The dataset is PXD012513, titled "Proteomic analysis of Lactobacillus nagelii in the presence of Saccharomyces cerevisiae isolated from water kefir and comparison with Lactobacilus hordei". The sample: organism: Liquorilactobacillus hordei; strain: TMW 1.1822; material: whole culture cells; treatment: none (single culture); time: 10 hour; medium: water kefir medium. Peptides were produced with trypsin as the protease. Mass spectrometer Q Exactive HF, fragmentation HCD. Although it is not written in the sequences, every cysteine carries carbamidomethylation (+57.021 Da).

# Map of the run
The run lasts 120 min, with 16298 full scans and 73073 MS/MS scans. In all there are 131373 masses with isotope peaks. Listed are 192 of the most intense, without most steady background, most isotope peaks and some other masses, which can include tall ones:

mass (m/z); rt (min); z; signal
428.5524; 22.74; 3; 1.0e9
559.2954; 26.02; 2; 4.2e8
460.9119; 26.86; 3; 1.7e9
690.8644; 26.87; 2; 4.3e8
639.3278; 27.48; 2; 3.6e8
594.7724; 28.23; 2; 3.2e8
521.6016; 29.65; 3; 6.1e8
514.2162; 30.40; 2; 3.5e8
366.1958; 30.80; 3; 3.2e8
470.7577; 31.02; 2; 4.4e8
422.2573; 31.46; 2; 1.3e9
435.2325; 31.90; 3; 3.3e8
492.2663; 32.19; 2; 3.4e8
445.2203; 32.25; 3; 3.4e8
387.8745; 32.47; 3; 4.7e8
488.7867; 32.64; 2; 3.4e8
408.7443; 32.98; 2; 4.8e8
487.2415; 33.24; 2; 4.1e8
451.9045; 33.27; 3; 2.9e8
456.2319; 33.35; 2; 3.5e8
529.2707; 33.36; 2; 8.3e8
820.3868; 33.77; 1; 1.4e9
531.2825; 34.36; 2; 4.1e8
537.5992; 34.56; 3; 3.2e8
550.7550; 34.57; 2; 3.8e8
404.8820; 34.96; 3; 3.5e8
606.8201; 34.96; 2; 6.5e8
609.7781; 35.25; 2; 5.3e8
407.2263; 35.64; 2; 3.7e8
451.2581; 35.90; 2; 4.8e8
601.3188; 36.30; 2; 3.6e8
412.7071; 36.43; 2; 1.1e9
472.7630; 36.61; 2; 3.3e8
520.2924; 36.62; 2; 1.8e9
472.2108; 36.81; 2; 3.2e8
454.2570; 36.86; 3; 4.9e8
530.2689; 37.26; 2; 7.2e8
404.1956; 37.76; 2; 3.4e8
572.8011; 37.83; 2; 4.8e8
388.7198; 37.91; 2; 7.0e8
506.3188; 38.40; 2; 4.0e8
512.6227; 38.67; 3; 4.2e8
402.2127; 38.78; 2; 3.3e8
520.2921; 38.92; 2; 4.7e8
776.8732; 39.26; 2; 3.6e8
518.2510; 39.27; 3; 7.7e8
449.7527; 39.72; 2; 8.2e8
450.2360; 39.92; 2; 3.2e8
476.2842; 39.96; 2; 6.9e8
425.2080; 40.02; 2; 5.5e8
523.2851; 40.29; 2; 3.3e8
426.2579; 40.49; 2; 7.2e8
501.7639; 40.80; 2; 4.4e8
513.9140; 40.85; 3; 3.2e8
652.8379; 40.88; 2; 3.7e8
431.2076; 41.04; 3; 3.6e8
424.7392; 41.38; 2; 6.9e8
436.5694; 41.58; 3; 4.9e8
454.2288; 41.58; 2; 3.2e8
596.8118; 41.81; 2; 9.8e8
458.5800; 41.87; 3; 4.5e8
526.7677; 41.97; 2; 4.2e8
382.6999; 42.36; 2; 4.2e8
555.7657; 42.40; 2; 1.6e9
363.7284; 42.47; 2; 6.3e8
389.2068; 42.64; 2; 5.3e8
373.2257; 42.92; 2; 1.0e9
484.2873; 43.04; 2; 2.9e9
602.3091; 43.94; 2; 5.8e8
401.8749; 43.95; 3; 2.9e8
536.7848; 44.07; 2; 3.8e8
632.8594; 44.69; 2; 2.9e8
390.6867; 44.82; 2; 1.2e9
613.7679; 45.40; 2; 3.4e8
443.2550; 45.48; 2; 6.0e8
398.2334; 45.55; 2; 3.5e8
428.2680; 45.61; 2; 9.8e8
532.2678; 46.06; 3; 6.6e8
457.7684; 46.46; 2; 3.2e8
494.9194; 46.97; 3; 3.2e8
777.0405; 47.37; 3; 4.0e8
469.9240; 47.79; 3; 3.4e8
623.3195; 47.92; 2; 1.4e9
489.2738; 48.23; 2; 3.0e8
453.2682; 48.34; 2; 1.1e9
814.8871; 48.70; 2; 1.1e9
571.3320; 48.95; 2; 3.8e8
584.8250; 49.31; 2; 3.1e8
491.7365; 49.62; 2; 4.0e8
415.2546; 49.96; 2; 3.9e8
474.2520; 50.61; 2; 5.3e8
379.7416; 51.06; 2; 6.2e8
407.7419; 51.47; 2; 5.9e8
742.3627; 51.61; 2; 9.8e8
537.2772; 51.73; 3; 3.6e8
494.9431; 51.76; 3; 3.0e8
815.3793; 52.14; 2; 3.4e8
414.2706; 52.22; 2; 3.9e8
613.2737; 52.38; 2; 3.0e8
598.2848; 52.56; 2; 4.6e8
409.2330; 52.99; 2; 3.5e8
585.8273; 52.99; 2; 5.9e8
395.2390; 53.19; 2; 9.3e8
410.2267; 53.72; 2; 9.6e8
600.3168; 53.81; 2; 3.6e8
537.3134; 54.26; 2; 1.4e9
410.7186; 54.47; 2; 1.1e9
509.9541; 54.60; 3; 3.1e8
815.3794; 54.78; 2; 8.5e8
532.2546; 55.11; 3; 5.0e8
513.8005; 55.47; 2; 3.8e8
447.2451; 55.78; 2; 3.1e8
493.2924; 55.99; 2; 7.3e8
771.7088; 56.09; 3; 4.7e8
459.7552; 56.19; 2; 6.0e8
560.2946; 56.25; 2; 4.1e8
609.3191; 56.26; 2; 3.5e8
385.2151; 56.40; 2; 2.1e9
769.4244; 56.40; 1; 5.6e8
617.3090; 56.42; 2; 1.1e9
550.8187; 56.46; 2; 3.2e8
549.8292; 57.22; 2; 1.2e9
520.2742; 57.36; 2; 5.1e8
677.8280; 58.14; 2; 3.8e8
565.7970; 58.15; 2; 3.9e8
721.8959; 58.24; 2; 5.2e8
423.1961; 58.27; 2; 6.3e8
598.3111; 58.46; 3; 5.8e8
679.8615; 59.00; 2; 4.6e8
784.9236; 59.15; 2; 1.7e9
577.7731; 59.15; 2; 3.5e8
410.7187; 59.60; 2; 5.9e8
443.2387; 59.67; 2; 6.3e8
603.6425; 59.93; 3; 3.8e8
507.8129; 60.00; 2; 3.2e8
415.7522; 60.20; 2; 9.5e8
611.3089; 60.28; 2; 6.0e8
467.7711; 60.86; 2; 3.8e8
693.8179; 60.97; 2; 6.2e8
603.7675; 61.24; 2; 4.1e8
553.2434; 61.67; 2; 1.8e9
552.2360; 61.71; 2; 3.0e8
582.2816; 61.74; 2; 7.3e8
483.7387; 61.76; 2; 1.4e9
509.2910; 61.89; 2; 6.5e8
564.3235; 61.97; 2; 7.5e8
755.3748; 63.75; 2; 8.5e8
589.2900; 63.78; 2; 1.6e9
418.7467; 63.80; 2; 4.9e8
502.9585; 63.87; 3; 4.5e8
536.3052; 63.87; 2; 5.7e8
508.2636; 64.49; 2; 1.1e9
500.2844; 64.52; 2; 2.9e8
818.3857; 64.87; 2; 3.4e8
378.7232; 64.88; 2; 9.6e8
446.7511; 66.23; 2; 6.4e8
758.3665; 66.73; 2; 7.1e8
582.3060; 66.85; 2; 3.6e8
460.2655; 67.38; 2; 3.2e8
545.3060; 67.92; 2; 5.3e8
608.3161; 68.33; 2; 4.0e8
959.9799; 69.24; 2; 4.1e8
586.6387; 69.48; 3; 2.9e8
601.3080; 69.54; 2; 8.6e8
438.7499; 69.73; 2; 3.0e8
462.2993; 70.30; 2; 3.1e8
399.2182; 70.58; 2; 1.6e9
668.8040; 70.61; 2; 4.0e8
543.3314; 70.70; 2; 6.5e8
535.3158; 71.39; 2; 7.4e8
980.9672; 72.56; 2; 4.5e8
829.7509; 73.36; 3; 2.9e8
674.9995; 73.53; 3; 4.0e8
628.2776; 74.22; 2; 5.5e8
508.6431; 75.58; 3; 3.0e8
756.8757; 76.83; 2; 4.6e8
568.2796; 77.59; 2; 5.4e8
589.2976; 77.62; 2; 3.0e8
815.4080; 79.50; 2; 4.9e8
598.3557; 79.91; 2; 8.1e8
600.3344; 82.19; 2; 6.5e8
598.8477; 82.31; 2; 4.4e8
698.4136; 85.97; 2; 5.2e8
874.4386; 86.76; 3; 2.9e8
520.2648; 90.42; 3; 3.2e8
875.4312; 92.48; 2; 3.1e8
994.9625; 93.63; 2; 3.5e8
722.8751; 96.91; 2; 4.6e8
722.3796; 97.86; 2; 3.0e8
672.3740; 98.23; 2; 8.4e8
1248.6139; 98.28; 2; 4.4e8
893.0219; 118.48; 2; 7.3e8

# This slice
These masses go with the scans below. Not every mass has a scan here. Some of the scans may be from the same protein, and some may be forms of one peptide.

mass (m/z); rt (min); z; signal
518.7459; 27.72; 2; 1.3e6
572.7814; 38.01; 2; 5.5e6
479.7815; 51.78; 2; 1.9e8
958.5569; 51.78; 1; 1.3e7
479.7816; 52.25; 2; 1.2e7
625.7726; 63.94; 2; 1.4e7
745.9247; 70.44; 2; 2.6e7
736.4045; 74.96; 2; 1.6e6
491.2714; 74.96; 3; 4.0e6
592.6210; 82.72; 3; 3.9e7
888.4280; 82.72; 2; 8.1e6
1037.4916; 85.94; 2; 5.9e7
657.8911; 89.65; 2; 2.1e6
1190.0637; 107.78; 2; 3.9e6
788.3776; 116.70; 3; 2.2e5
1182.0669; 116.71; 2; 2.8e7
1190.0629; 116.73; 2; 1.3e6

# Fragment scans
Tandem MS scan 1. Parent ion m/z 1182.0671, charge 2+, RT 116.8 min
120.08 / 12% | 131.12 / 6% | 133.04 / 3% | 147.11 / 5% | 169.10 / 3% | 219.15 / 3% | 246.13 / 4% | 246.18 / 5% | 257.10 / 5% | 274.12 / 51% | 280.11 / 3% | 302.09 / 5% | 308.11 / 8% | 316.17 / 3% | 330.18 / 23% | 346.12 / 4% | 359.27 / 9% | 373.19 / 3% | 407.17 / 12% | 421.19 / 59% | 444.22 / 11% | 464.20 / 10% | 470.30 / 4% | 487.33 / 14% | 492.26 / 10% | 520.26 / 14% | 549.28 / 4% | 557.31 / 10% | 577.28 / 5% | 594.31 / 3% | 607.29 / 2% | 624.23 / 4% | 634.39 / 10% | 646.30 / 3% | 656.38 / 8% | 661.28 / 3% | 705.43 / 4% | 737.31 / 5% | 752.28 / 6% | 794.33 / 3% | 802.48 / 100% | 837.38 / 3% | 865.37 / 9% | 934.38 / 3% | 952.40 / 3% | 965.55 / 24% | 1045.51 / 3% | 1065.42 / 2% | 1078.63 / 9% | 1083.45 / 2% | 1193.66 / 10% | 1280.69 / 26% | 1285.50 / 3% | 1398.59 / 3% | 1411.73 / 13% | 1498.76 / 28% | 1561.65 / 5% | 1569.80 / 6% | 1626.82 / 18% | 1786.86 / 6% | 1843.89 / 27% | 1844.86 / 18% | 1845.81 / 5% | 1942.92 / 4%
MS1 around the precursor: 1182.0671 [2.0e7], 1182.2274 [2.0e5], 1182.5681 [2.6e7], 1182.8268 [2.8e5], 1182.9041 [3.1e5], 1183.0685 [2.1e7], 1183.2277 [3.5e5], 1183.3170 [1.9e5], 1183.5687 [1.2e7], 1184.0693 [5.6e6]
Possible sequences:
1. ICFVGCGASMSDLYPAFQLVK 0.99
Source protein: Fructosamine deglycase (BSQ49_12115, A0A3Q8CN03, Liquorilactobacillus hordei)
Interpreted peaks:
120.08 / 12% immonium F | 131.12 / 6% ? | 133.04 / 3% immonium C(cam) | 147.11 / 5% y1 | 169.10 / 3% internal PA | 219.15 / 3% ? | 246.13 / 4% a2 | 246.18 / 5% y2 | 257.10 / 5% ? | 274.12 / 51% b2 | 280.11 / 3% internal CF-CO | 302.09 / 5% ? | 308.11 / 8% internal CF | 316.17 / 3% internal PAF | 330.18 / 23% ? | 346.12 / 4% internal GCGA | 359.27 / 9% y3 | 373.19 / 3% ? | 407.17 / 12% internal CFV | 421.19 / 59% b3 | 444.22 / 11% internal PAFQ | 464.20 / 10% internal CFVG | 470.30 / 4% y4-NH3 | 487.33 / 14% y4 | 492.26 / 10% a4 | 520.26 / 14% b4 | 549.28 / 4% a5 | 557.31 / 10% internal PAFQL | 577.28 / 5% b5 | 594.31 / 3% ? | 607.29 / 2% ? | 624.23 / 4% ? | 634.39 / 10% y5 | 646.30 / 3% ? | 656.38 / 8% internal PAFQLV | 661.28 / 3% ? | 705.43 / 4% y6 | 737.31 / 5% b6 | 752.28 / 6% ? | 794.33 / 3% b7 | 802.48 / 100% y7 | 837.38 / 3% a8 | 865.37 / 9% b8 | 934.38 / 3% b9-H2O | 952.40 / 3% b9 | 965.55 / 24% y8 | 1045.51 / 3% y19 2+ | 1065.42 / 2% b10-H2O | 1078.63 / 9% y9 | 1083.45 / 2% b10 | 1193.66 / 10% y10 | 1280.69 / 26% y11 | 1285.50 / 3% b12 | 1398.59 / 3% b13 | 1411.73 / 13% y12 | 1498.76 / 28% y13 | 1561.65 / 5% b14 | 1569.80 / 6% y14 | 1626.82 / 18% y15 | 1786.86 / 6% y16 | 1843.89 / 27% y17 | 1844.86 / 18% ? | 1845.81 / 5% ? | 1942.92 / 4% ?

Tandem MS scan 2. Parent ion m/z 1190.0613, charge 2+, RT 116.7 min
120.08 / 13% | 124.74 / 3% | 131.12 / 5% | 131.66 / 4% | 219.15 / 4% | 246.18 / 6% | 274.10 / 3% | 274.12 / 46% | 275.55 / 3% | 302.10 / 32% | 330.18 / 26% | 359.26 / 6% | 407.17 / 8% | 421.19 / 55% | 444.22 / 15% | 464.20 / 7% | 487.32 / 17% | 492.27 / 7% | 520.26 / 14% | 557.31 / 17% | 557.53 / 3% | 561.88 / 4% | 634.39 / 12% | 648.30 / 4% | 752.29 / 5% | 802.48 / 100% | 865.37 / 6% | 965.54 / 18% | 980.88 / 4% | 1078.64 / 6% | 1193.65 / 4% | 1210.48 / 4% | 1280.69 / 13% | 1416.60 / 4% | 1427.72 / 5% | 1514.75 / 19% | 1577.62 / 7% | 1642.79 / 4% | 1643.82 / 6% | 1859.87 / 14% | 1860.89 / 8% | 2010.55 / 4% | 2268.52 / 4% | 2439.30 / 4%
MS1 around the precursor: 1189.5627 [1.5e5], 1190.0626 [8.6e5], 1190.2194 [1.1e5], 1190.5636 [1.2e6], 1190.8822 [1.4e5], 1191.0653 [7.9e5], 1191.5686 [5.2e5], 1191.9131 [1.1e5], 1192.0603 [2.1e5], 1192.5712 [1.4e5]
Relative to scan 1, the neutral mass is about 15.99 Da heavier. Shared peaks include scan 1's y3, y4, y5, y7, y8, y9, y10 and y11. Shifted by that mass: scan 1's b14 to 1577.62, y12 to 1427.72, y13 to 1514.75, y15 to 1642.79, y17 to 1859.87.
Possible sequences:
1. ICFVGCGASM(ox)SDLYPAFQLVK 0.99
Source protein: Fructosamine deglycase (BSQ49_12115, A0A3Q8CN03, Liquorilactobacillus hordei)
Interpreted peaks:
120.08 / 13% immonium F | 124.74 / 3% ? | 131.12 / 5% ? | 131.66 / 4% ? | 219.15 / 4% ? | 246.18 / 6% y2 | 274.10 / 3% ? | 274.12 / 46% b2 | 275.55 / 3% ? | 302.10 / 32% ? | 330.18 / 26% ? | 359.26 / 6% y3 | 407.17 / 8% internal CFV | 421.19 / 55% b3 | 444.22 / 15% internal PAFQ | 464.20 / 7% internal CFVG | 487.32 / 17% y4 | 492.27 / 7% a4 | 520.26 / 14% b4 | 557.31 / 17% ? | 557.53 / 3% ? | 561.88 / 4% ? | 634.39 / 12% y5 | 648.30 / 4% ? | 752.29 / 5% ? | 802.48 / 100% y7 | 865.37 / 6% b8 | 965.54 / 18% y8 | 980.88 / 4% ? | 1078.64 / 6% y9 | 1193.65 / 4% y10 | 1210.48 / 4% ? | 1280.69 / 13% y11 | 1416.60 / 4% ? | 1427.72 / 5% y12 | 1514.75 / 19% y13 | 1577.62 / 7% b14 | 1642.79 / 4% y15 | 1643.82 / 6% ? | 1859.87 / 14% y17 | 1860.89 / 8% ? | 2010.55 / 4% ? | 2268.52 / 4% ? | 2439.30 / 4% ?

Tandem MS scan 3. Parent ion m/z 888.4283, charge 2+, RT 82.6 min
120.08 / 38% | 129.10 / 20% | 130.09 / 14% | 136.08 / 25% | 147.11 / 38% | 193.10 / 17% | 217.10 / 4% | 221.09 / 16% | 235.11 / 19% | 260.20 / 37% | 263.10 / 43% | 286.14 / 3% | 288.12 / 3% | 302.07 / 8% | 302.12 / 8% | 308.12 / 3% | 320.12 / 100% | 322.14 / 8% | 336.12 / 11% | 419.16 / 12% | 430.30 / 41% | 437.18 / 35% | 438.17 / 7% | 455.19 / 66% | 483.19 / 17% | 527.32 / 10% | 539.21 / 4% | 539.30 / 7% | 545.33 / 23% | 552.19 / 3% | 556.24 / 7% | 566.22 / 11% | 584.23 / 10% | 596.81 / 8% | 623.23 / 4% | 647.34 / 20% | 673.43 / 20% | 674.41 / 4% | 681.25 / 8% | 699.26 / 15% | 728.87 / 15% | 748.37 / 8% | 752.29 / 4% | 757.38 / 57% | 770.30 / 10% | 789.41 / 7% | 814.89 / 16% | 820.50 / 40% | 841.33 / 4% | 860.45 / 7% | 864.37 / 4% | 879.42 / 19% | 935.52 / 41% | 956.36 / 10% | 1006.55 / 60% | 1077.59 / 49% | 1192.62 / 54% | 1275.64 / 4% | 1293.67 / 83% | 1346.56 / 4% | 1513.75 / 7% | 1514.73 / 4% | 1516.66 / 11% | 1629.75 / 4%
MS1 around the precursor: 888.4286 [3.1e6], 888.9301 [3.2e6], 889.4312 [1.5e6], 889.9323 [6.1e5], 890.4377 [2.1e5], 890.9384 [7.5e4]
Possible sequences:
1. FDGYTDAADFKDGLLK 0.99
Source protein: Fructosamine deglycase (BSQ49_12115, A0A3Q8CN03, Liquorilactobacillus hordei)
Interpreted peaks:
120.08 / 38% immonium F | 129.10 / 20% y1-H2O | 130.09 / 14% y1-NH3 | 136.08 / 25% immonium Y | 147.11 / 38% y1 | 193.10 / 17% internal GY-CO | 217.10 / 4% ? | 221.09 / 16% internal GY | 235.11 / 19% a2 | 260.20 / 37% y2 | 263.10 / 43% b2 | 286.14 / 3% internal DGL | 288.12 / 3% internal TDA | 302.07 / 8% ? | 302.12 / 8% b3-H2O | 308.12 / 3% ? | 320.12 / 100% b3 | 322.14 / 8% internal GYT | 336.12 / 11% internal DGY | 419.16 / 12% ? | 430.30 / 41% y4 | 437.18 / 35% ? | 438.17 / 7% ? | 455.19 / 66% a4 | 483.19 / 17% b4 | 527.32 / 10% y5-H2O | 539.21 / 4% ? | 539.30 / 7% y10 2+ | 545.33 / 23% y5 | 552.19 / 3% ? | 556.24 / 7% a5 | 566.22 / 11% b5-H2O | 584.23 / 10% b5 | 596.81 / 8% y11 2+ | 623.23 / 4% ? | 647.34 / 20% y12 2+ | 673.43 / 20% y6 | 674.41 / 4% ? | 681.25 / 8% b6-H2O | 699.26 / 15% b6 | 728.87 / 15% y13 2+ | 748.37 / 8% ? | 752.29 / 4% b7-H2O | 757.38 / 57% y14 2+ | 770.30 / 10% b7 | 789.41 / 7% ? | 814.89 / 16% y15 2+ | 820.50 / 40% y7 | 841.33 / 4% b8 | 860.45 / 7% ? | 864.37 / 4% ? | 879.42 / 19% precursor-H2O 2+ | 935.52 / 41% y8 | 956.36 / 10% b9 | 1006.55 / 60% y9 | 1077.59 / 49% y10 | 1192.62 / 54% y11 | 1275.64 / 4% ? | 1293.67 / 83% y12 | 1346.56 / 4% b12 | 1513.75 / 7% y14 | 1514.73 / 4% ? | 1516.66 / 11% b14 | 1629.75 / 4% b15

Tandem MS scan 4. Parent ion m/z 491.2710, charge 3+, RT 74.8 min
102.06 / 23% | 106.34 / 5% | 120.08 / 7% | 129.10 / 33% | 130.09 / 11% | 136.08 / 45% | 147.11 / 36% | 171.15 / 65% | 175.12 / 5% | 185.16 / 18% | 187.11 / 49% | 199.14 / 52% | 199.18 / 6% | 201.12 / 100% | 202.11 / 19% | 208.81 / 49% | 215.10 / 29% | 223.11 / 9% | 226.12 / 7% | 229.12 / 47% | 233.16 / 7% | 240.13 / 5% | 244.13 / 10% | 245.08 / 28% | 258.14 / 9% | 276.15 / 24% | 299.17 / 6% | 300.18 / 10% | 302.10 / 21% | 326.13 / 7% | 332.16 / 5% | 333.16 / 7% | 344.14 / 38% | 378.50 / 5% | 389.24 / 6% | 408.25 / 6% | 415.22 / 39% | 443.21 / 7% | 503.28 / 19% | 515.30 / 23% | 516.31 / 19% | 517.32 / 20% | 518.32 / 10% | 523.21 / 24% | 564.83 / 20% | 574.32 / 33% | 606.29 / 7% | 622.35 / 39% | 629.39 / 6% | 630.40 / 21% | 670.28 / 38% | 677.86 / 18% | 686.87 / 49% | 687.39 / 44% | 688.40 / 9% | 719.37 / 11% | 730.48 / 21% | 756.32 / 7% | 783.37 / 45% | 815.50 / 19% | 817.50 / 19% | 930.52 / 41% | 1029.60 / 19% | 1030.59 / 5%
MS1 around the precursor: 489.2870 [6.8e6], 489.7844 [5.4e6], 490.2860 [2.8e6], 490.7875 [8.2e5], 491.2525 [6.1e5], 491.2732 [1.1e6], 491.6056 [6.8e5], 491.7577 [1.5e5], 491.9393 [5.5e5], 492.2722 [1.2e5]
Possible sequences:
1. VEDVVDKLANIEK 0.99
Source protein: Fructosamine deglycase (BSQ49_12115, A0A3Q8CN03, Liquorilactobacillus hordei)
Interpreted peaks:
102.06 / 23% immonium E | 106.34 / 5% ? | 120.08 / 7% ? | 129.10 / 33% y1-H2O | 130.09 / 11% y1-NH3 | 136.08 / 45% ? | 147.11 / 36% y1 | 171.15 / 65% ? | 175.12 / 5% ? | 185.16 / 18% ? | 187.11 / 49% ? | 199.14 / 52% ? | 199.18 / 6% ? | 201.12 / 100% a2 | 202.11 / 19% ? | 208.81 / 49% ? | 215.10 / 29% ? | 223.11 / 9% ? | 226.12 / 7% ? | 229.12 / 47% b2 | 233.16 / 7% ? | 240.13 / 5% ? | 244.13 / 10% ? | 245.08 / 28% ? | 258.14 / 9% y2-H2O | 276.15 / 24% y2 | 299.17 / 6% ? | 300.18 / 10% ? | 302.10 / 21% ? | 326.13 / 7% b3-H2O | 332.16 / 5% ? | 333.16 / 7% ? | 344.14 / 38% b3 | 378.50 / 5% ? | 389.24 / 6% y3 | 408.25 / 6% y7 2+ | 415.22 / 39% a4 | 443.21 / 7% b4 | 503.28 / 19% y4 | 515.30 / 23% y9 2+ | 516.31 / 19% ? | 517.32 / 20% ? | 518.32 / 10% ? | 523.21 / 24% ? | 564.83 / 20% y10 2+ | 574.32 / 33% y5 | 606.29 / 7% ? | 622.35 / 39% y11 2+ | 629.39 / 6% ? | 630.40 / 21% ? | 670.28 / 38% ? | 677.86 / 18% y12-H2O 2+ | 686.87 / 49% y12 2+ | 687.39 / 44% ? | 688.40 / 9% ? | 719.37 / 11% ? | 730.48 / 21% ? | 756.32 / 7% ? | 783.37 / 45% ? | 815.50 / 19% y7 | 817.50 / 19% ? | 930.52 / 41% y8 | 1029.60 / 19% y9 | 1030.59 / 5% ?

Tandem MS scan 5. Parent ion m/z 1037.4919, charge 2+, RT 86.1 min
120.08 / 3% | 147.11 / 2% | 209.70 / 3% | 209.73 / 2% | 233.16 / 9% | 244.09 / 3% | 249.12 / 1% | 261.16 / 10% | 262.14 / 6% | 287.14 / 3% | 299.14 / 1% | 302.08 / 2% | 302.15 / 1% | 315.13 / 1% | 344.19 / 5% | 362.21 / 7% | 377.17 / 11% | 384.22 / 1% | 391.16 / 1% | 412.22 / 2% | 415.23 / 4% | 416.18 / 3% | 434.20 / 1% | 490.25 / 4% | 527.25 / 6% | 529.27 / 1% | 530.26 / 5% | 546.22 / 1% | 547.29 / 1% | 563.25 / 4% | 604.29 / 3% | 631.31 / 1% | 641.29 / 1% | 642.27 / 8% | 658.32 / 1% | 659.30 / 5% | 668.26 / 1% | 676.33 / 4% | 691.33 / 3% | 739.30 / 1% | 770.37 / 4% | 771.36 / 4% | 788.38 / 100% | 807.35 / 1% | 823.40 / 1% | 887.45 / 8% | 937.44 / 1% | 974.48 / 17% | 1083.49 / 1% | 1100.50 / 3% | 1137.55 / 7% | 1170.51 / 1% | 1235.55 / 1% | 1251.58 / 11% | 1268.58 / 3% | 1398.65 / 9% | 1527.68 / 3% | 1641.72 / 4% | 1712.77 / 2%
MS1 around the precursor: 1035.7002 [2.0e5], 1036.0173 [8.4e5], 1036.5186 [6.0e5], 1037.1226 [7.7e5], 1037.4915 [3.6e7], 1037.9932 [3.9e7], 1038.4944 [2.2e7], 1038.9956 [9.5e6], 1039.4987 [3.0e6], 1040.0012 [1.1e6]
Possible sequences:
1. IFTANEFNYSVPSNIDDK 0.99
Source protein: Fructosamine deglycase (BSQ49_12115, A0A3Q8CN03, Liquorilactobacillus hordei)
Interpreted peaks:
120.08 / 3% immonium F | 147.11 / 2% y1 | 209.70 / 3% ? | 209.73 / 2% ? | 233.16 / 9% a2 | 244.09 / 3% internal NE | 249.12 / 1% internal FT | 261.16 / 10% b2 | 262.14 / 6% y2 | 287.14 / 3% internal TAN | 299.14 / 1% internal PSN | 302.08 / 2% ? | 302.15 / 1% ? | 315.13 / 1% internal ANE | 344.19 / 5% b3-H2O | 362.21 / 7% b3 | 377.17 / 11% y3 | 384.22 / 1% ? | 391.16 / 1% internal NEF | 412.22 / 2% internal PSNI | 415.23 / 4% b4-H2O | 416.18 / 3% internal TANE | 434.20 / 1% internal FTAN | 490.25 / 4% y4 | 527.25 / 6% internal PSNID | 529.27 / 1% ? | 530.26 / 5% b5-NH3 | 546.22 / 1% ? | 547.29 / 1% b5 | 563.25 / 4% ? | 604.29 / 3% y5 | 631.31 / 1% ? | 641.29 / 1% ? | 642.27 / 8% internal PSNIDD | 658.32 / 1% b6-H2O | 659.30 / 5% b6-NH3 | 668.26 / 1% ? | 676.33 / 4% b6 | 691.33 / 3% y6 | 739.30 / 1% ? | 770.37 / 4% y7-H2O | 771.36 / 4% y7-NH3 | 788.38 / 100% y7 | 807.35 / 1% ? | 823.40 / 1% b7 | 887.45 / 8% y8 | 937.44 / 1% b8 | 974.48 / 17% y9 | 1083.49 / 1% ? | 1100.50 / 3% b9 | 1137.55 / 7% y10 | 1170.51 / 1% b10-NH3 | 1235.55 / 1% ? | 1251.58 / 11% y11 | 1268.58 / 3% b11-H2O | 1398.65 / 9% y12 | 1527.68 / 3% y13 | 1641.72 / 4% y14 | 1712.77 / 2% y15

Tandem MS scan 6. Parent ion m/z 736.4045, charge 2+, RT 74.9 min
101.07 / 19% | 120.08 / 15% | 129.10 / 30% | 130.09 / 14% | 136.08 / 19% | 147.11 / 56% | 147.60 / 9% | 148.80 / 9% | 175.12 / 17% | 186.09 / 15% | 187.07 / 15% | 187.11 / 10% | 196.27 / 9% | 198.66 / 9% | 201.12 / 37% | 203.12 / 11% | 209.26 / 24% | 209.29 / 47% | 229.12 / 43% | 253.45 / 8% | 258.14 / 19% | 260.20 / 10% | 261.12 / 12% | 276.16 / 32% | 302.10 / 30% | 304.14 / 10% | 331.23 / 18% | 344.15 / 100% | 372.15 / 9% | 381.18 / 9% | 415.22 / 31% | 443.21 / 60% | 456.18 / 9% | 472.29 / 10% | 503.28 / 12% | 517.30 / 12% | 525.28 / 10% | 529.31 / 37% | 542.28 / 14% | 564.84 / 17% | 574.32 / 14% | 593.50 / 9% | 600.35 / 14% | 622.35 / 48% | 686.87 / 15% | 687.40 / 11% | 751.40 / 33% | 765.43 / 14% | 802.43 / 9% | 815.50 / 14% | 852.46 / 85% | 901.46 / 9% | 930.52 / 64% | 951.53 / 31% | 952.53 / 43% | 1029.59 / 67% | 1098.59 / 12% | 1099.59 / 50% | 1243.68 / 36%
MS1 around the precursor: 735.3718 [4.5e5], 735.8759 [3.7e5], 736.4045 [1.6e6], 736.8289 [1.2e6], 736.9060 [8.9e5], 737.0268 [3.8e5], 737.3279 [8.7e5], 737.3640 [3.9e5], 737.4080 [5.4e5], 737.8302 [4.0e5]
Same neutral mass as scan 4, in a different charge state and at about the same time. Shared peaks include scan 4's y4, y5, y7, y8, y9, y10 2+, y11 2+ and y12 2+.
Possible sequences:
1. VEDVVDKLANIEK 0.99
Source protein: Fructosamine deglycase (BSQ49_12115, A0A3Q8CN03, Liquorilactobacillus hordei)
Interpreted peaks:
101.07 / 19% ? | 120.08 / 15% ? | 129.10 / 30% y1-H2O | 130.09 / 14% y1-NH3 | 136.08 / 19% ? | 147.11 / 56% y1 | 147.60 / 9% ? | 148.80 / 9% ? | 175.12 / 17% ? | 186.09 / 15% internal AN | 187.07 / 15% ? | 187.11 / 10% ? | 196.27 / 9% ? | 198.66 / 9% ? | 201.12 / 37% a2 | 203.12 / 11% ? | 209.26 / 24% ? | 209.29 / 47% ? | 229.12 / 43% b2 | 253.45 / 8% ? | 258.14 / 19% y2-H2O | 260.20 / 10% ? | 261.12 / 12% ? | 276.16 / 32% y2 | 302.10 / 30% ? | 304.14 / 10% ? | 331.23 / 18% ? | 344.15 / 100% b3 | 372.15 / 9% ? | 381.18 / 9% ? | 415.22 / 31% a4 | 443.21 / 60% b4 | 456.18 / 9% ? | 472.29 / 10% ? | 503.28 / 12% y4 | 517.30 / 12% ? | 525.28 / 10% ? | 529.31 / 37% ? | 542.28 / 14% b5 | 564.84 / 17% y10 2+ | 574.32 / 14% y5 | 593.50 / 9% ? | 600.35 / 14% ? | 622.35 / 48% y11 2+ | 686.87 / 15% y12 2+ | 687.40 / 11% y6 | 751.40 / 33% ? | 765.43 / 14% ? | 802.43 / 9% ? | 815.50 / 14% y7 | 852.46 / 85% ? | 901.46 / 9% ? | 930.52 / 64% y8 | 951.53 / 31% b9-H2O | 952.53 / 43% ? | 1029.59 / 67% y9 | 1098.59 / 12% ? | 1099.59 / 50% ? | 1243.68 / 36% y11
Looks chimeric with: ADGQFVSGGSILYR (2+), giving 175.12 y1, 187.07 b2, 372.15 b4, 765.43 y7, 852.46 y8, 1098.59 y10

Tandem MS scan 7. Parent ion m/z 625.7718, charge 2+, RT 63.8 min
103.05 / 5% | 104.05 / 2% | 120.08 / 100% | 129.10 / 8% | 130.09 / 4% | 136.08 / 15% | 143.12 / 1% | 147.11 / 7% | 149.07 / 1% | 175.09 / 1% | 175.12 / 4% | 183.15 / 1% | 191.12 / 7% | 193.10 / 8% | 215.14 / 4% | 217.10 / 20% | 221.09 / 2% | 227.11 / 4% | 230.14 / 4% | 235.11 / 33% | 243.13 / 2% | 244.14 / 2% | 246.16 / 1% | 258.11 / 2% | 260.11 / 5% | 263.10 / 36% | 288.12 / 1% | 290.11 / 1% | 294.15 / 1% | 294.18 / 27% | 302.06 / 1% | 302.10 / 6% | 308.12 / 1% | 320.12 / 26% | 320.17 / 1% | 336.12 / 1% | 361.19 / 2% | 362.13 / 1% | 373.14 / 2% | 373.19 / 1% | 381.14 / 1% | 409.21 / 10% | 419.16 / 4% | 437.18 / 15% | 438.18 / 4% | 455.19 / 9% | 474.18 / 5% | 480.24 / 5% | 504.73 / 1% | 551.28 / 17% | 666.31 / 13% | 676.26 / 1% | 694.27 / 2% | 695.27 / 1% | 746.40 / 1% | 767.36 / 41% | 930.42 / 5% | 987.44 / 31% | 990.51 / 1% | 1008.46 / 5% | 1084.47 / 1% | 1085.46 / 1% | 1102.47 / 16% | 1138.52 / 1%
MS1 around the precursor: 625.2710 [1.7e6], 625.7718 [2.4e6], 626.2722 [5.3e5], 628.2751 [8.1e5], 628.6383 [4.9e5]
Possible sequences:
1. FDGYTDAADFK picked at isotope +1 0.99
Source protein: Fructosamine deglycase (BSQ49_12115, A0A3Q8CN03, Liquorilactobacillus hordei)
Interpreted peaks:
103.05 / 5% ? | 104.05 / 2% ? | 120.08 / 100% immonium F | 129.10 / 8% y1-H2O | 130.09 / 4% y1-NH3 | 136.08 / 15% immonium Y | 143.12 / 1% ? | 147.11 / 7% y1 | 149.07 / 1% ? | 175.09 / 1% ? | 175.12 / 4% ? | 183.15 / 1% ? | 191.12 / 7% ? | 193.10 / 8% internal GY-CO | 215.14 / 4% ? | 217.10 / 20% ? | 221.09 / 2% internal GY | 227.11 / 4% ? | 230.14 / 4% ? | 235.11 / 33% a2 | 243.13 / 2% ? | 244.14 / 2% ? | 246.16 / 1% ? | 258.11 / 2% internal DAA | 260.11 / 5% ? | 263.10 / 36% b2 | 288.12 / 1% internal TDA | 290.11 / 1% ? | 294.15 / 1% ? | 294.18 / 27% y2 | 302.06 / 1% ? | 302.10 / 6% ? | 308.12 / 1% ? | 320.12 / 26% b3 | 320.17 / 1% ? | 336.12 / 1% internal DGY | 361.19 / 2% ? | 362.13 / 1% ? | 373.14 / 2% internal DAAD | 373.19 / 1% ? | 381.14 / 1% ? | 409.21 / 10% y3 | 419.16 / 4% ? | 437.18 / 15% ? | 438.18 / 4% ? | 455.19 / 9% ? | 474.18 / 5% ? | 480.24 / 5% y4 | 504.73 / 1% ? | 551.28 / 17% y5 | 666.31 / 13% y6 | 676.26 / 1% ? | 694.27 / 2% ? | 695.27 / 1% ? | 746.40 / 1% ? | 767.36 / 41% y7 | 930.42 / 5% y8 | 987.44 / 31% y9 | 990.51 / 1% ? | 1008.46 / 5% ? | 1084.47 / 1% ? | 1085.46 / 1% ? | 1102.47 / 16% y10 | 1138.52 / 1% ?

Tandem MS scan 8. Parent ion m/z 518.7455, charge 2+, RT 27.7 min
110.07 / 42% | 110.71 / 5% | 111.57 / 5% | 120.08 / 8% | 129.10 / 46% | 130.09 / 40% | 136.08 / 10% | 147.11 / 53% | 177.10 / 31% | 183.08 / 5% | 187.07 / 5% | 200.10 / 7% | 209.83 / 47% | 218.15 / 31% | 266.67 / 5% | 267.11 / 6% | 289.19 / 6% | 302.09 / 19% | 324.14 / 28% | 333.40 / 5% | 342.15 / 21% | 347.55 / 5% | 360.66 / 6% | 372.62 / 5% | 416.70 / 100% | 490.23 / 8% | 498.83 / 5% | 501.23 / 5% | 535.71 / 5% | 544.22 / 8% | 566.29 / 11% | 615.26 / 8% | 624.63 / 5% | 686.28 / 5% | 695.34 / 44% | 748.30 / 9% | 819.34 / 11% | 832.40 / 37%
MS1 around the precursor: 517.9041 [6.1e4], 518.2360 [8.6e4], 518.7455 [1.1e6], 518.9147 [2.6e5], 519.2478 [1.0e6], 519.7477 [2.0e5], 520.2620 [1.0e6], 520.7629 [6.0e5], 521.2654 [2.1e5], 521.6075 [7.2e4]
Possible sequences:
1. GFHENYAAK 0.99
Source protein: Fructosamine deglycase (BSQ49_12115, A0A3Q8CN03, Liquorilactobacillus hordei)
Interpreted peaks:
110.07 / 42% immonium H | 110.71 / 5% ? | 111.57 / 5% ? | 120.08 / 8% immonium F | 129.10 / 46% y1-H2O | 130.09 / 40% y1-NH3 | 136.08 / 10% immonium Y | 147.11 / 53% y1 | 177.10 / 31% a2 | 183.08 / 5% ? | 187.07 / 5% ? | 200.10 / 7% ? | 209.83 / 47% ? | 218.15 / 31% y2 | 266.67 / 5% ? | 267.11 / 6% internal HE | 289.19 / 6% y3 | 302.09 / 19% ? | 324.14 / 28% b3-H2O | 333.40 / 5% ? | 342.15 / 21% b3 | 347.55 / 5% ? | 360.66 / 6% ? | 372.62 / 5% ? | 416.70 / 100% y7 2+ | 490.23 / 8% y8 2+ | 498.83 / 5% ? | 501.23 / 5% ? | 535.71 / 5% ? | 544.22 / 8% ? | 566.29 / 11% y5 | 615.26 / 8% ? | 624.63 / 5% ? | 686.28 / 5% ? | 695.34 / 44% y6 | 748.30 / 9% b6 | 819.34 / 11% b7 | 832.40 / 37% y7

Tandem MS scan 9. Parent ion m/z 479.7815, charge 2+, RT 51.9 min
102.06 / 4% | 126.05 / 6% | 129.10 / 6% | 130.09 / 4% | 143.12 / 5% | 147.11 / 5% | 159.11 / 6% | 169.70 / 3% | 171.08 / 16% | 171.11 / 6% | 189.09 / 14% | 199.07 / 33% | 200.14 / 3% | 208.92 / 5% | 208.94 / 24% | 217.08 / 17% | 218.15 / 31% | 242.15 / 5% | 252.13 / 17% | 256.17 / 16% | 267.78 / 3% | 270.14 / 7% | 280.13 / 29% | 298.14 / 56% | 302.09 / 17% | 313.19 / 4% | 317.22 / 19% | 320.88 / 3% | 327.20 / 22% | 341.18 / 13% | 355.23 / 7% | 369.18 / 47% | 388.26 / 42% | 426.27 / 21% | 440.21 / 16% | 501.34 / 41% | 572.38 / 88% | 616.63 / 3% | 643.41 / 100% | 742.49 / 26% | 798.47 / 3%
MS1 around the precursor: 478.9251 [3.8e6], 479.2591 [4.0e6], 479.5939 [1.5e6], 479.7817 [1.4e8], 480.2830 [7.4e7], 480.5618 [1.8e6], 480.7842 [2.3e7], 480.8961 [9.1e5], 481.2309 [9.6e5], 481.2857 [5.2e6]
Possible sequences:
1. ESVAAIAVAK 0.99
Source protein: Fructosamine deglycase (BSQ49_12115, A0A3Q8CN03, Liquorilactobacillus hordei)
Interpreted peaks:
102.06 / 4% a1 | 126.05 / 6% ? | 129.10 / 6% y1-H2O | 130.09 / 4% y1-NH3 | 143.12 / 5% internal VA-CO | 147.11 / 5% y1 | 159.11 / 6% ? | 169.70 / 3% ? | 171.08 / 16% ? | 171.11 / 6% internal VA | 189.09 / 14% a2 | 199.07 / 33% b2-H2O | 200.14 / 3% y2-H2O | 208.92 / 5% ? | 208.94 / 24% ? | 217.08 / 17% b2 | 218.15 / 31% y2 | 242.15 / 5% internal VAA | 252.13 / 17% ? | 256.17 / 16% internal AAI | 267.78 / 3% ? | 270.14 / 7% ? | 280.13 / 29% ? | 298.14 / 56% b3-H2O | 302.09 / 17% ? | 313.19 / 4% ? | 317.22 / 19% y3 | 320.88 / 3% ? | 327.20 / 22% internal AAIA | 341.18 / 13% ? | 355.23 / 7% internal VAAI | 369.18 / 47% b4-H2O | 388.26 / 42% y4 | 426.27 / 21% ? | 440.21 / 16% b5-H2O | 501.34 / 41% y5 | 572.38 / 88% y6 | 616.63 / 3% ? | 643.41 / 100% y7 | 742.49 / 26% y8 | 798.47 / 3% ?

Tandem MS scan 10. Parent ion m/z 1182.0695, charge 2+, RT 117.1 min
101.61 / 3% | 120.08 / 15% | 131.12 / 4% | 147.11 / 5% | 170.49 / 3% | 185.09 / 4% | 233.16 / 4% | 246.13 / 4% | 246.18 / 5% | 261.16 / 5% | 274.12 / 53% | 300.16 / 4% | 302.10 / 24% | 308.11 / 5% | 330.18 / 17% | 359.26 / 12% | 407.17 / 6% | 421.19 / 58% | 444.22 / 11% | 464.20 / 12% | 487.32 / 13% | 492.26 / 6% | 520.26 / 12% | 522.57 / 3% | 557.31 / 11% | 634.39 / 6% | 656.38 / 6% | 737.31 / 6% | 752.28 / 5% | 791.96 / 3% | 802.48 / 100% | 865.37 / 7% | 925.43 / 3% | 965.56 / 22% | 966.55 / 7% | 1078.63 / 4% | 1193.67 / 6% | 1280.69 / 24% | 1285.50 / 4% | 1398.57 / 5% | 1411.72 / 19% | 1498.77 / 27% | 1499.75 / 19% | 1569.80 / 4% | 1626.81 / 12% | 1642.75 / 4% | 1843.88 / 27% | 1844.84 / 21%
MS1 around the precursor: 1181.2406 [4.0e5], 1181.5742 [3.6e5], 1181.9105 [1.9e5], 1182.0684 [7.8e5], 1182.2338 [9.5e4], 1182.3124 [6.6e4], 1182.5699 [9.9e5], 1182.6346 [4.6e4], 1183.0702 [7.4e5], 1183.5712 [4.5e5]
Same precursor as scan 1 and at about the same time. Recurring here: that scan's y9, y10, y11, y12, y13, y14, y15 and y17.
Possible sequences:
1. ICFVGCGASMSDLYPAFQLVK 0.99
Source protein: Fructosamine deglycase (BSQ49_12115, A0A3Q8CN03, Liquorilactobacillus hordei)
Interpreted peaks:
101.61 / 3% ? | 120.08 / 15% immonium F | 131.12 / 4% ? | 147.11 / 5% y1 | 170.49 / 3% ? | 185.09 / 4% ? | 233.16 / 4% ? | 246.13 / 4% a2 | 246.18 / 5% y2 | 261.16 / 5% ? | 274.12 / 53% b2 | 300.16 / 4% ? | 302.10 / 24% ? | 308.11 / 5% internal CF | 330.18 / 17% ? | 359.26 / 12% y3 | 407.17 / 6% internal CFV | 421.19 / 58% b3 | 444.22 / 11% internal PAFQ | 464.20 / 12% internal CFVG | 487.32 / 13% y4 | 492.26 / 6% ? | 520.26 / 12% b4 | 522.57 / 3% ? | 557.31 / 11% internal PAFQL | 634.39 / 6% y5 | 656.38 / 6% internal PAFQLV | 737.31 / 6% b6 | 752.28 / 5% ? | 791.96 / 3% ? | 802.48 / 100% y7 | 865.37 / 7% b8 | 925.43 / 3% ? | 965.56 / 22% y8 | 966.55 / 7% ? | 1078.63 / 4% y9 | 1193.67 / 6% y10 | 1280.69 / 24% y11 | 1285.50 / 4% b12 | 1398.57 / 5% b13 | 1411.72 / 19% y12 | 1498.77 / 27% y13 | 1499.75 / 19% ? | 1569.80 / 4% y14 | 1626.81 / 12% y15 | 1642.75 / 4% ? | 1843.88 / 27% y17 | 1844.84 / 21% ?

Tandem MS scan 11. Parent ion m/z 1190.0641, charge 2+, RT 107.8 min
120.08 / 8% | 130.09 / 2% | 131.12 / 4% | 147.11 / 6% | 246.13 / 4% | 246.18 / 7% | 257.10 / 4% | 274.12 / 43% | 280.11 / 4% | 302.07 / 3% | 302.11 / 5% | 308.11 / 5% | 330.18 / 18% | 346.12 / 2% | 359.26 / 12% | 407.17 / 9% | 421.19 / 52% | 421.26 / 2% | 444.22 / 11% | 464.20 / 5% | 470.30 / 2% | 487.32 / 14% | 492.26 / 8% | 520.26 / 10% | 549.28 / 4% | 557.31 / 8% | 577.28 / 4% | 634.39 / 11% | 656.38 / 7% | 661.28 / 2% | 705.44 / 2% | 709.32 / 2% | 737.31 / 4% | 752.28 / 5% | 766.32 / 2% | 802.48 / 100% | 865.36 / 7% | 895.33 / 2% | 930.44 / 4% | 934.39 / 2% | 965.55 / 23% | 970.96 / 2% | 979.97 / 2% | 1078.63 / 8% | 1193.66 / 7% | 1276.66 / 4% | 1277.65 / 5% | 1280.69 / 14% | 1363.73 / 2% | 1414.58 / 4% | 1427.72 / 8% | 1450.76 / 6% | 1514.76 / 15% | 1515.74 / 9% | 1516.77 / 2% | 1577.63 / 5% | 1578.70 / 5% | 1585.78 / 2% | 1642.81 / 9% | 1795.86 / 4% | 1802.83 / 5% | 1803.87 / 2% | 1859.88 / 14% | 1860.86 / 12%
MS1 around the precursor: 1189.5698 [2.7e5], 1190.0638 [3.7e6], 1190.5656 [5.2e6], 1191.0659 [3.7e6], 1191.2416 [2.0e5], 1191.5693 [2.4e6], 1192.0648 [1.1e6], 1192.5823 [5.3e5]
The same precursor as scan 2, but 9 min earlier. Shared peaks include that scan's y8, y9, y10, y11, y12, y13, y15 and y17.
Possible sequences:
1. ICFVGCGASM(ox)SDLYPAFQLVK 0.99
Source protein: Fructosamine deglycase (BSQ49_12115, A0A3Q8CN03, Liquorilactobacillus hordei)
Interpreted peaks:
120.08 / 8% immonium F | 130.09 / 2% y1-NH3 | 131.12 / 4% ? | 147.11 / 6% y1 | 246.13 / 4% a2 | 246.18 / 7% y2 | 257.10 / 4% ? | 274.12 / 43% b2 | 280.11 / 4% internal CF-CO | 302.07 / 3% ? | 302.11 / 5% ? | 308.11 / 5% internal CF | 330.18 / 18% ? | 346.12 / 2% internal GCGA | 359.26 / 12% y3 | 407.17 / 9% internal CFV | 421.19 / 52% b3 | 421.26 / 2% ? | 444.22 / 11% internal PAFQ | 464.20 / 5% internal CFVG | 470.30 / 2% y4-NH3 | 487.32 / 14% y4 | 492.26 / 8% a4 | 520.26 / 10% b4 | 549.28 / 4% ? | 557.31 / 8% internal PAFQL | 577.28 / 4% b5 | 634.39 / 11% y5 | 656.38 / 7% internal PAFQLV | 661.28 / 2% ? | 705.44 / 2% y6 | 709.32 / 2% a6 | 737.31 / 4% b6 | 752.28 / 5% ? | 766.32 / 2% ? | 802.48 / 100% y7 | 865.36 / 7% b8 | 895.33 / 2% ? | 930.44 / 4% y17 2+ | 934.39 / 2% b9-H2O | 965.55 / 23% y8 | 970.96 / 2% y18-H2O 2+ | 979.97 / 2% y18 2+ | 1078.63 / 8% y9 | 1193.66 / 7% y10 | 1276.66 / 4% ? | 1277.65 / 5% ? | 1280.69 / 14% y11 | 1363.73 / 2% y12-CH4SO | 1414.58 / 4% b13 | 1427.72 / 8% y12 | 1450.76 / 6% y13-CH4SO | 1514.76 / 15% y13 | 1515.74 / 9% ? | 1516.77 / 2% ? | 1577.63 / 5% b14 | 1578.70 / 5% ? | 1585.78 / 2% y14 | 1642.81 / 9% y15 | 1795.86 / 4% y17-CH4SO | 1802.83 / 5% y16 | 1803.87 / 2% ? | 1859.88 / 14% y17 | 1860.86 / 12% ?

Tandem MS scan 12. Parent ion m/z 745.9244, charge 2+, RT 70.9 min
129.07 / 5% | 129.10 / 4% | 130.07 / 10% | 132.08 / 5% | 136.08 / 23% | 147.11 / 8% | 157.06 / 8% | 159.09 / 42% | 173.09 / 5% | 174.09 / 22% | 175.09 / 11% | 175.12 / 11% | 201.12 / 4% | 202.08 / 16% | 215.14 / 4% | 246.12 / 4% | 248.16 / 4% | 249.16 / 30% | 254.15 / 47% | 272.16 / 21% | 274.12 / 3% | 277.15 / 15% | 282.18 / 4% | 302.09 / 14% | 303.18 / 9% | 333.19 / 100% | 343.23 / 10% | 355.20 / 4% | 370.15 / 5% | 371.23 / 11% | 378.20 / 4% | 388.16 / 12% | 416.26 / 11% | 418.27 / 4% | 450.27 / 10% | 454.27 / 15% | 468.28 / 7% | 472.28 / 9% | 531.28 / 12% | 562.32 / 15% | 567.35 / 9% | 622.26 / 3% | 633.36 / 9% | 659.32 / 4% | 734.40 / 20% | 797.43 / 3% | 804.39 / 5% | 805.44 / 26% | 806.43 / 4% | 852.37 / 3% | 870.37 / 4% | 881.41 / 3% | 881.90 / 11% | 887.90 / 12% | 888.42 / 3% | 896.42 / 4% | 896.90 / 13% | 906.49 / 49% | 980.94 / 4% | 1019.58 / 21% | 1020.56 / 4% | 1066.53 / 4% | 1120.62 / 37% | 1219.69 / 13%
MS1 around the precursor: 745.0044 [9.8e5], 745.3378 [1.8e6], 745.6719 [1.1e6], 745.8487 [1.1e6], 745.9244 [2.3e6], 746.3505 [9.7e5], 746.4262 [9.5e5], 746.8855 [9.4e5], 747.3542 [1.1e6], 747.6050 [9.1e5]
Possible sequences:
1. ATVVTITATAGSGLTK 0.99
Source protein: Fructosamine deglycase (BSQ49_12115, A0A3Q8CN03, Liquorilactobacillus hordei)
Interpreted peaks:
129.07 / 5% internal AG | 129.10 / 4% y1-H2O | 130.07 / 10% ? | 132.08 / 5% ? | 136.08 / 23% ? | 147.11 / 8% y1 | 157.06 / 8% ? | 159.09 / 42% ? | 173.09 / 5% b2 | 174.09 / 22% ? | 175.09 / 11% ? | 175.12 / 11% ? | 201.12 / 4% internal TV | 202.08 / 16% internal GSG | 215.14 / 4% internal TI | 246.12 / 4% ? | 248.16 / 4% y2 | 249.16 / 30% ? | 254.15 / 47% b3-H2O | 272.16 / 21% b3 | 274.12 / 3% ? | 277.15 / 15% ? | 282.18 / 4% ? | 302.09 / 14% ? | 303.18 / 9% ? | 333.19 / 100% ? | 343.23 / 10% y3-H2O | 355.20 / 4% ? | 370.15 / 5% ? | 371.23 / 11% b4 | 378.20 / 4% ? | 388.16 / 12% ? | 416.26 / 11% ? | 418.27 / 4% y4 | 450.27 / 10% ? | 454.27 / 15% b5-H2O | 468.28 / 7% ? | 472.28 / 9% b5 | 531.28 / 12% ? | 562.32 / 15% y6 | 567.35 / 9% b6-H2O | 622.26 / 3% ? | 633.36 / 9% y7 | 659.32 / 4% ? | 734.40 / 20% y8 | 797.43 / 3% ? | 804.39 / 5% ? | 805.44 / 26% y9 | 806.43 / 4% ? | 852.37 / 3% ? | 870.37 / 4% ? | 881.41 / 3% ? | 881.90 / 11% ? | 887.90 / 12% ? | 888.42 / 3% ? | 896.42 / 4% ? | 896.90 / 13% ? | 906.49 / 49% y10 | 980.94 / 4% ? | 1019.58 / 21% y11 | 1020.56 / 4% ? | 1066.53 / 4% ? | 1120.62 / 37% y12 | 1219.69 / 13% y13

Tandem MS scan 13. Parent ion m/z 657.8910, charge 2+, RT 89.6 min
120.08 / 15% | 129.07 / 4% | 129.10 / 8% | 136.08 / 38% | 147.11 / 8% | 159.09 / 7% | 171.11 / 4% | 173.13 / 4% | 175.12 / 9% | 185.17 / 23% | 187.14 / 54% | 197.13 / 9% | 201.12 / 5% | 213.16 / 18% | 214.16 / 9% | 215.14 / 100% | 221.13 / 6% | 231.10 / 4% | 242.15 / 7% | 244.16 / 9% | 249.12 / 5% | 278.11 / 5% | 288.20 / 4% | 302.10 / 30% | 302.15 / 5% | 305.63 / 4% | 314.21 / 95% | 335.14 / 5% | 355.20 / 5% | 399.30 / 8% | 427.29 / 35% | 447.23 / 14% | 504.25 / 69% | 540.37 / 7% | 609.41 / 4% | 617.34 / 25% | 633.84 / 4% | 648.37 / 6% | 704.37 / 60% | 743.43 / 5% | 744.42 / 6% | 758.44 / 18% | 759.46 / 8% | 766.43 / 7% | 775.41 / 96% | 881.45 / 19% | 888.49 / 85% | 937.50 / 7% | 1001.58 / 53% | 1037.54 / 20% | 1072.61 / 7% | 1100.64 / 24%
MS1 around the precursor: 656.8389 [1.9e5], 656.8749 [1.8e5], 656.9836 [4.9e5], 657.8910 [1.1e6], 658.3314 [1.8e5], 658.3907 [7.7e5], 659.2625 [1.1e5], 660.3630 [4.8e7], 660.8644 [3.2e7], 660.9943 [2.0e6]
Possible sequences:
1. TLVIIASLGGNTR 0.99
Source protein: Fructosamine deglycase (BSQ49_12115, A0A3Q8CN03, Liquorilactobacillus hordei)
Interpreted peaks:
120.08 / 15% ? | 129.07 / 4% ? | 129.10 / 8% ? | 136.08 / 38% ? | 147.11 / 8% ? | 159.09 / 7% ? | 171.11 / 4% internal LG | 173.13 / 4% internal SL-CO | 175.12 / 9% y1 | 185.17 / 23% internal LV-CO | 187.14 / 54% a2 | 197.13 / 9% b2-H2O | 201.12 / 5% internal SL | 213.16 / 18% internal LV | 214.16 / 9% ? | 215.14 / 100% b2 | 221.13 / 6% ? | 231.10 / 4% ? | 242.15 / 7% ? | 244.16 / 9% ? | 249.12 / 5% ? | 278.11 / 5% ? | 288.20 / 4% ? | 302.10 / 30% ? | 302.15 / 5% ? | 305.63 / 4% ? | 314.21 / 95% b3 | 335.14 / 5% ? | 355.20 / 5% ? | 399.30 / 8% a4 | 427.29 / 35% b4 | 447.23 / 14% y4 | 504.25 / 69% y5 | 540.37 / 7% b5 | 609.41 / 4% ? | 617.34 / 25% y6 | 633.84 / 4% ? | 648.37 / 6% ? | 704.37 / 60% y7 | 743.43 / 5% ? | 744.42 / 6% ? | 758.44 / 18% ? | 759.46 / 8% ? | 766.43 / 7% ? | 775.41 / 96% y8 | 881.45 / 19% ? | 888.49 / 85% y9 | 937.50 / 7% ? | 1001.58 / 53% y10 | 1037.54 / 20% ? | 1072.61 / 7% ? | 1100.64 / 24% y11

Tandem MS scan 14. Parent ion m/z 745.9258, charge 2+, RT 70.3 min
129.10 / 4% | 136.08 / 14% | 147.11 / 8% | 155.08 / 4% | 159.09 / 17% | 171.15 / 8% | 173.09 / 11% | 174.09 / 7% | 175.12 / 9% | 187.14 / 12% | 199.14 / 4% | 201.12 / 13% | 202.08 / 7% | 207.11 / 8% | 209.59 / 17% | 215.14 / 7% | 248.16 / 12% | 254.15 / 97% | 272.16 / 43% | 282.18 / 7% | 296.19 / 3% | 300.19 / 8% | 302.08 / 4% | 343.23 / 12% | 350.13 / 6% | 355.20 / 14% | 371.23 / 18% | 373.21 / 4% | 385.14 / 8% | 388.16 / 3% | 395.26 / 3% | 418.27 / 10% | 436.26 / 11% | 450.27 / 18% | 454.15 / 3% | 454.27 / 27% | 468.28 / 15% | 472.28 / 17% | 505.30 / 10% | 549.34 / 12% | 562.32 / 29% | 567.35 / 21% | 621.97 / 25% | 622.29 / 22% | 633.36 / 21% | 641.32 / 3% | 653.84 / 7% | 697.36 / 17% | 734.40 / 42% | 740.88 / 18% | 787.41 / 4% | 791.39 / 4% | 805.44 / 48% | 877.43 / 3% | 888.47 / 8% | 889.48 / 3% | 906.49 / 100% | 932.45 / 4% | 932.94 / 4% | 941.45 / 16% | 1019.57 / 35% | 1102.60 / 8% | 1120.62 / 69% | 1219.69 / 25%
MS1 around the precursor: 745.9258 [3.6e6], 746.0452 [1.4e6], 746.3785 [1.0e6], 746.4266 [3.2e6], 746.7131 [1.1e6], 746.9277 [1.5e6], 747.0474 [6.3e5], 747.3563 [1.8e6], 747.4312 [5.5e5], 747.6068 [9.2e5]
Same precursor as scan 12. The peaks in common include scan 12's y6, y7, y8, y9, y10, y11, y12 and y13.
Possible sequences:
1. ATVVTITATAGSGLTK 0.99
Source protein: Fructosamine deglycase (BSQ49_12115, A0A3Q8CN03, Liquorilactobacillus hordei)
Interpreted peaks:
129.10 / 4% y1-H2O | 136.08 / 14% ? | 147.11 / 8% y1 | 155.08 / 4% b2-H2O | 159.09 / 17% ? | 171.15 / 8% internal VV-CO | 173.09 / 11% b2 | 174.09 / 7% ? | 175.12 / 9% ? | 187.14 / 12% internal TI-CO | 199.14 / 4% internal VV | 201.12 / 13% internal TV | 202.08 / 7% internal GSG | 207.11 / 8% ? | 209.59 / 17% ? | 215.14 / 7% internal TI | 248.16 / 12% y2 | 254.15 / 97% b3-H2O | 272.16 / 43% b3 | 282.18 / 7% internal TVV-H2O | 296.19 / 3% ? | 300.19 / 8% internal TVV | 302.08 / 4% ? | 343.23 / 12% y3-H2O | 350.13 / 6% ? | 355.20 / 14% ? | 371.23 / 18% b4 | 373.21 / 4% ? | 385.14 / 8% ? | 388.16 / 3% ? | 395.26 / 3% ? | 418.27 / 10% y4 | 436.26 / 11% ? | 450.27 / 18% ? | 454.15 / 3% ? | 454.27 / 27% b5-H2O | 468.28 / 15% ? | 472.28 / 17% b5 | 505.30 / 10% y5 | 549.34 / 12% ? | 562.32 / 29% y6 | 567.35 / 21% b6-H2O | 621.97 / 25% ? | 622.29 / 22% ? | 633.36 / 21% y7 | 641.32 / 3% ? | 653.84 / 7% ? | 697.36 / 17% ? | 734.40 / 42% y8 | 740.88 / 18% ? | 787.41 / 4% ? | 791.39 / 4% ? | 805.44 / 48% y9 | 877.43 / 3% ? | 888.47 / 8% ? | 889.48 / 3% ? | 906.49 / 100% y10 | 932.45 / 4% ? | 932.94 / 4% ? | 941.45 / 16% ? | 1019.57 / 35% y11 | 1102.60 / 8% y12-H2O | 1120.62 / 69% y12 | 1219.69 / 25% y13

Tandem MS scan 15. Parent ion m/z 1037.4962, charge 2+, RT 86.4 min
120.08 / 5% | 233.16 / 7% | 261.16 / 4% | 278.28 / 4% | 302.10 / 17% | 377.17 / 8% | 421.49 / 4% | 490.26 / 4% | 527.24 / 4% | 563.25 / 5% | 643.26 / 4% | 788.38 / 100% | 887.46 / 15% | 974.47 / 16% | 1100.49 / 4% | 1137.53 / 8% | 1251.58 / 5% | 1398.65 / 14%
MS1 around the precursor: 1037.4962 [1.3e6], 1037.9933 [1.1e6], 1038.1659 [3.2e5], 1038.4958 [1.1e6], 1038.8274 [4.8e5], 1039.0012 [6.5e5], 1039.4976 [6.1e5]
Same precursor as scan 5 and at about the same time. Shared peaks include scan 5's b9, y3, y7, y8, y9, y10, y11 and y12.
Possible sequences:
1. IFTANEFNYSVPSNIDDK 0.90
Source protein: Fructosamine deglycase (BSQ49_12115, A0A3Q8CN03, Liquorilactobacillus hordei)
Interpreted peaks:
120.08 / 5% immonium F | 233.16 / 7% a2 | 261.16 / 4% b2 | 278.28 / 4% ? | 302.10 / 17% ? | 377.17 / 8% y3 | 421.49 / 4% ? | 490.26 / 4% ? | 527.24 / 4% internal PSNID | 563.25 / 5% ? | 643.26 / 4% ? | 788.38 / 100% y7 | 887.46 / 15% y8 | 974.47 / 16% y9 | 1100.49 / 4% b9 | 1137.53 / 8% y10 | 1251.58 / 5% y11 | 1398.65 / 14% y12

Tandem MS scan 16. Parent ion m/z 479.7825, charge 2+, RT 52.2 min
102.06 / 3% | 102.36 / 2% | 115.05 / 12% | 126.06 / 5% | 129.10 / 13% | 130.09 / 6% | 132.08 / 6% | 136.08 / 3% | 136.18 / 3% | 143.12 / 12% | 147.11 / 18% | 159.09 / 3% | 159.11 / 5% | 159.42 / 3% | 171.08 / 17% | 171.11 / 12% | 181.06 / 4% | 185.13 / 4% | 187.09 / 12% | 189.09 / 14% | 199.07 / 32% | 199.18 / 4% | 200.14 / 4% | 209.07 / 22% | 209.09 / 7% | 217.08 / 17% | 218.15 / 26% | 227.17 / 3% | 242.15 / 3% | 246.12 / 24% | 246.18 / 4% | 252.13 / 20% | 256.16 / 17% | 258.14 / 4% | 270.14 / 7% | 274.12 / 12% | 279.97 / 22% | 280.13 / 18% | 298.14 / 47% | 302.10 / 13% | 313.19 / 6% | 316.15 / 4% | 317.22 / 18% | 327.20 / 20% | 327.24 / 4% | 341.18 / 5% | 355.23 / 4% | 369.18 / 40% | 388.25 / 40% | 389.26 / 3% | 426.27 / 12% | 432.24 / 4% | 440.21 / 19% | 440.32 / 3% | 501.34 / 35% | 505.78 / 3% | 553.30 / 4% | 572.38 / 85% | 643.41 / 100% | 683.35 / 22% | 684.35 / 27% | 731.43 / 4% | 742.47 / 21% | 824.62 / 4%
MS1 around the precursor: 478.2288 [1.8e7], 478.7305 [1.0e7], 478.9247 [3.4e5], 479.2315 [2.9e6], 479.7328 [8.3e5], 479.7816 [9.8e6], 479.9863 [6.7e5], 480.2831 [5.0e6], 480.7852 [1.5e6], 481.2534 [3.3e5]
The same precursor as scan 9 and at about the same time. Shared peaks include scan 9's y1, y2, y3, y4, y5, y6, y7 and y8.
Possible sequences:
1. ESVAAIAVAK 0.99
Source protein: Fructosamine deglycase (BSQ49_12115, A0A3Q8CN03, Liquorilactobacillus hordei)
Interpreted peaks:
102.06 / 3% a1 | 102.36 / 2% ? | 115.05 / 12% ? | 126.06 / 5% ? | 129.10 / 13% y1-H2O | 130.09 / 6% y1-NH3 | 132.08 / 6% ? | 136.08 / 3% ? | 136.18 / 3% ? | 143.12 / 12% internal VA-CO | 147.11 / 18% y1 | 159.09 / 3% ? | 159.11 / 5% ? | 159.42 / 3% ? | 171.08 / 17% ? | 171.11 / 12% internal VA | 181.06 / 4% ? | 185.13 / 4% internal AI | 187.09 / 12% ? | 189.09 / 14% a2 | 199.07 / 32% b2-H2O | 199.18 / 4% ? | 200.14 / 4% y2-H2O | 209.07 / 22% ? | 209.09 / 7% ? | 217.08 / 17% b2 | 218.15 / 26% y2 | 227.17 / 3% ? | 242.15 / 3% internal VAA | 246.12 / 24% ? | 246.18 / 4% ? | 252.13 / 20% ? | 256.16 / 17% internal AAI | 258.14 / 4% internal SVA | 270.14 / 7% ? | 274.12 / 12% ? | 279.97 / 22% ? | 280.13 / 18% ? | 298.14 / 47% b3-H2O | 302.10 / 13% ? | 313.19 / 6% ? | 316.15 / 4% b3 | 317.22 / 18% y3 | 327.20 / 20% internal AAIA | 327.24 / 4% ? | 341.18 / 5% ? | 355.23 / 4% internal VAAI | 369.18 / 40% b4-H2O | 388.25 / 40% y4 | 389.26 / 3% ? | 426.27 / 12% ? | 432.24 / 4% ? | 440.21 / 19% b5-H2O | 440.32 / 3% ? | 501.34 / 35% y5 | 505.78 / 3% ? | 553.30 / 4% b6-H2O | 572.38 / 85% y6 | 643.41 / 100% y7 | 683.35 / 22% ? | 684.35 / 27% ? | 731.43 / 4% ? | 742.47 / 21% y8 | 824.62 / 4% ?

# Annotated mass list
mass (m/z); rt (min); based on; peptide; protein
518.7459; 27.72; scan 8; GFHENYAAK; Fructosamine deglycase (A0A3Q8CN03)
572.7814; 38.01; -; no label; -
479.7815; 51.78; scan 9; ESVAAIAVAK; Fructosamine deglycase (A0A3Q8CN03)
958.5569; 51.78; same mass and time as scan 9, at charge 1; ESVAAIAVAK; Fructosamine deglycase (A0A3Q8CN03)
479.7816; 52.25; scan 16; ESVAAIAVAK; Fructosamine deglycase (A0A3Q8CN03)
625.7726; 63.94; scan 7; FDGYTDAADFK picked at isotope +1; Fructosamine deglycase (A0A3Q8CN03)
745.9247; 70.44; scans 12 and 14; ATVVTITATAGSGLTK; Fructosamine deglycase (A0A3Q8CN03)
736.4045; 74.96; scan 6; VEDVVDKLANIEK; Fructosamine deglycase (A0A3Q8CN03)
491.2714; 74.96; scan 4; VEDVVDKLANIEK; Fructosamine deglycase (A0A3Q8CN03)
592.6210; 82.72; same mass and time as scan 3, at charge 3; FDGYTDAADFKDGLLK; Fructosamine deglycase (A0A3Q8CN03)
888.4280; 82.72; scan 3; FDGYTDAADFKDGLLK; Fructosamine deglycase (A0A3Q8CN03)
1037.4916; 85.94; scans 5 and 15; IFTANEFNYSVPSNIDDK; Fructosamine deglycase (A0A3Q8CN03)
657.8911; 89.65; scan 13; TLVIIASLGGNTR; Fructosamine deglycase (A0A3Q8CN03)
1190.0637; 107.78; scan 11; ICFVGCGASM(ox)SDLYPAFQLVK; Fructosamine deglycase (A0A3Q8CN03)
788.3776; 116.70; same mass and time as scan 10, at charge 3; ICFVGCGASMSDLYPAFQLVK; Fructosamine deglycase (A0A3Q8CN03)
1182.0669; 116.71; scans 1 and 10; ICFVGCGASMSDLYPAFQLVK; Fructosamine deglycase (A0A3Q8CN03)
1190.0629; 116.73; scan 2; ICFVGCGASM(ox)SDLYPAFQLVK; Fructosamine deglycase (A0A3Q8CN03)

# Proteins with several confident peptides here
- Scans 1, 2, 3, 4, 5, 6, 7, 8, 9, 10, 11, 12, 13, 14, 15 and 16: 9 peptides of Fructosamine deglycase (BSQ49_12115, A0A3Q8CN03, Liquorilactobacillus hordei). These scans cover residues 7-40, 50-90, 94-109, 118-126 and 144-159 of its 323 residues.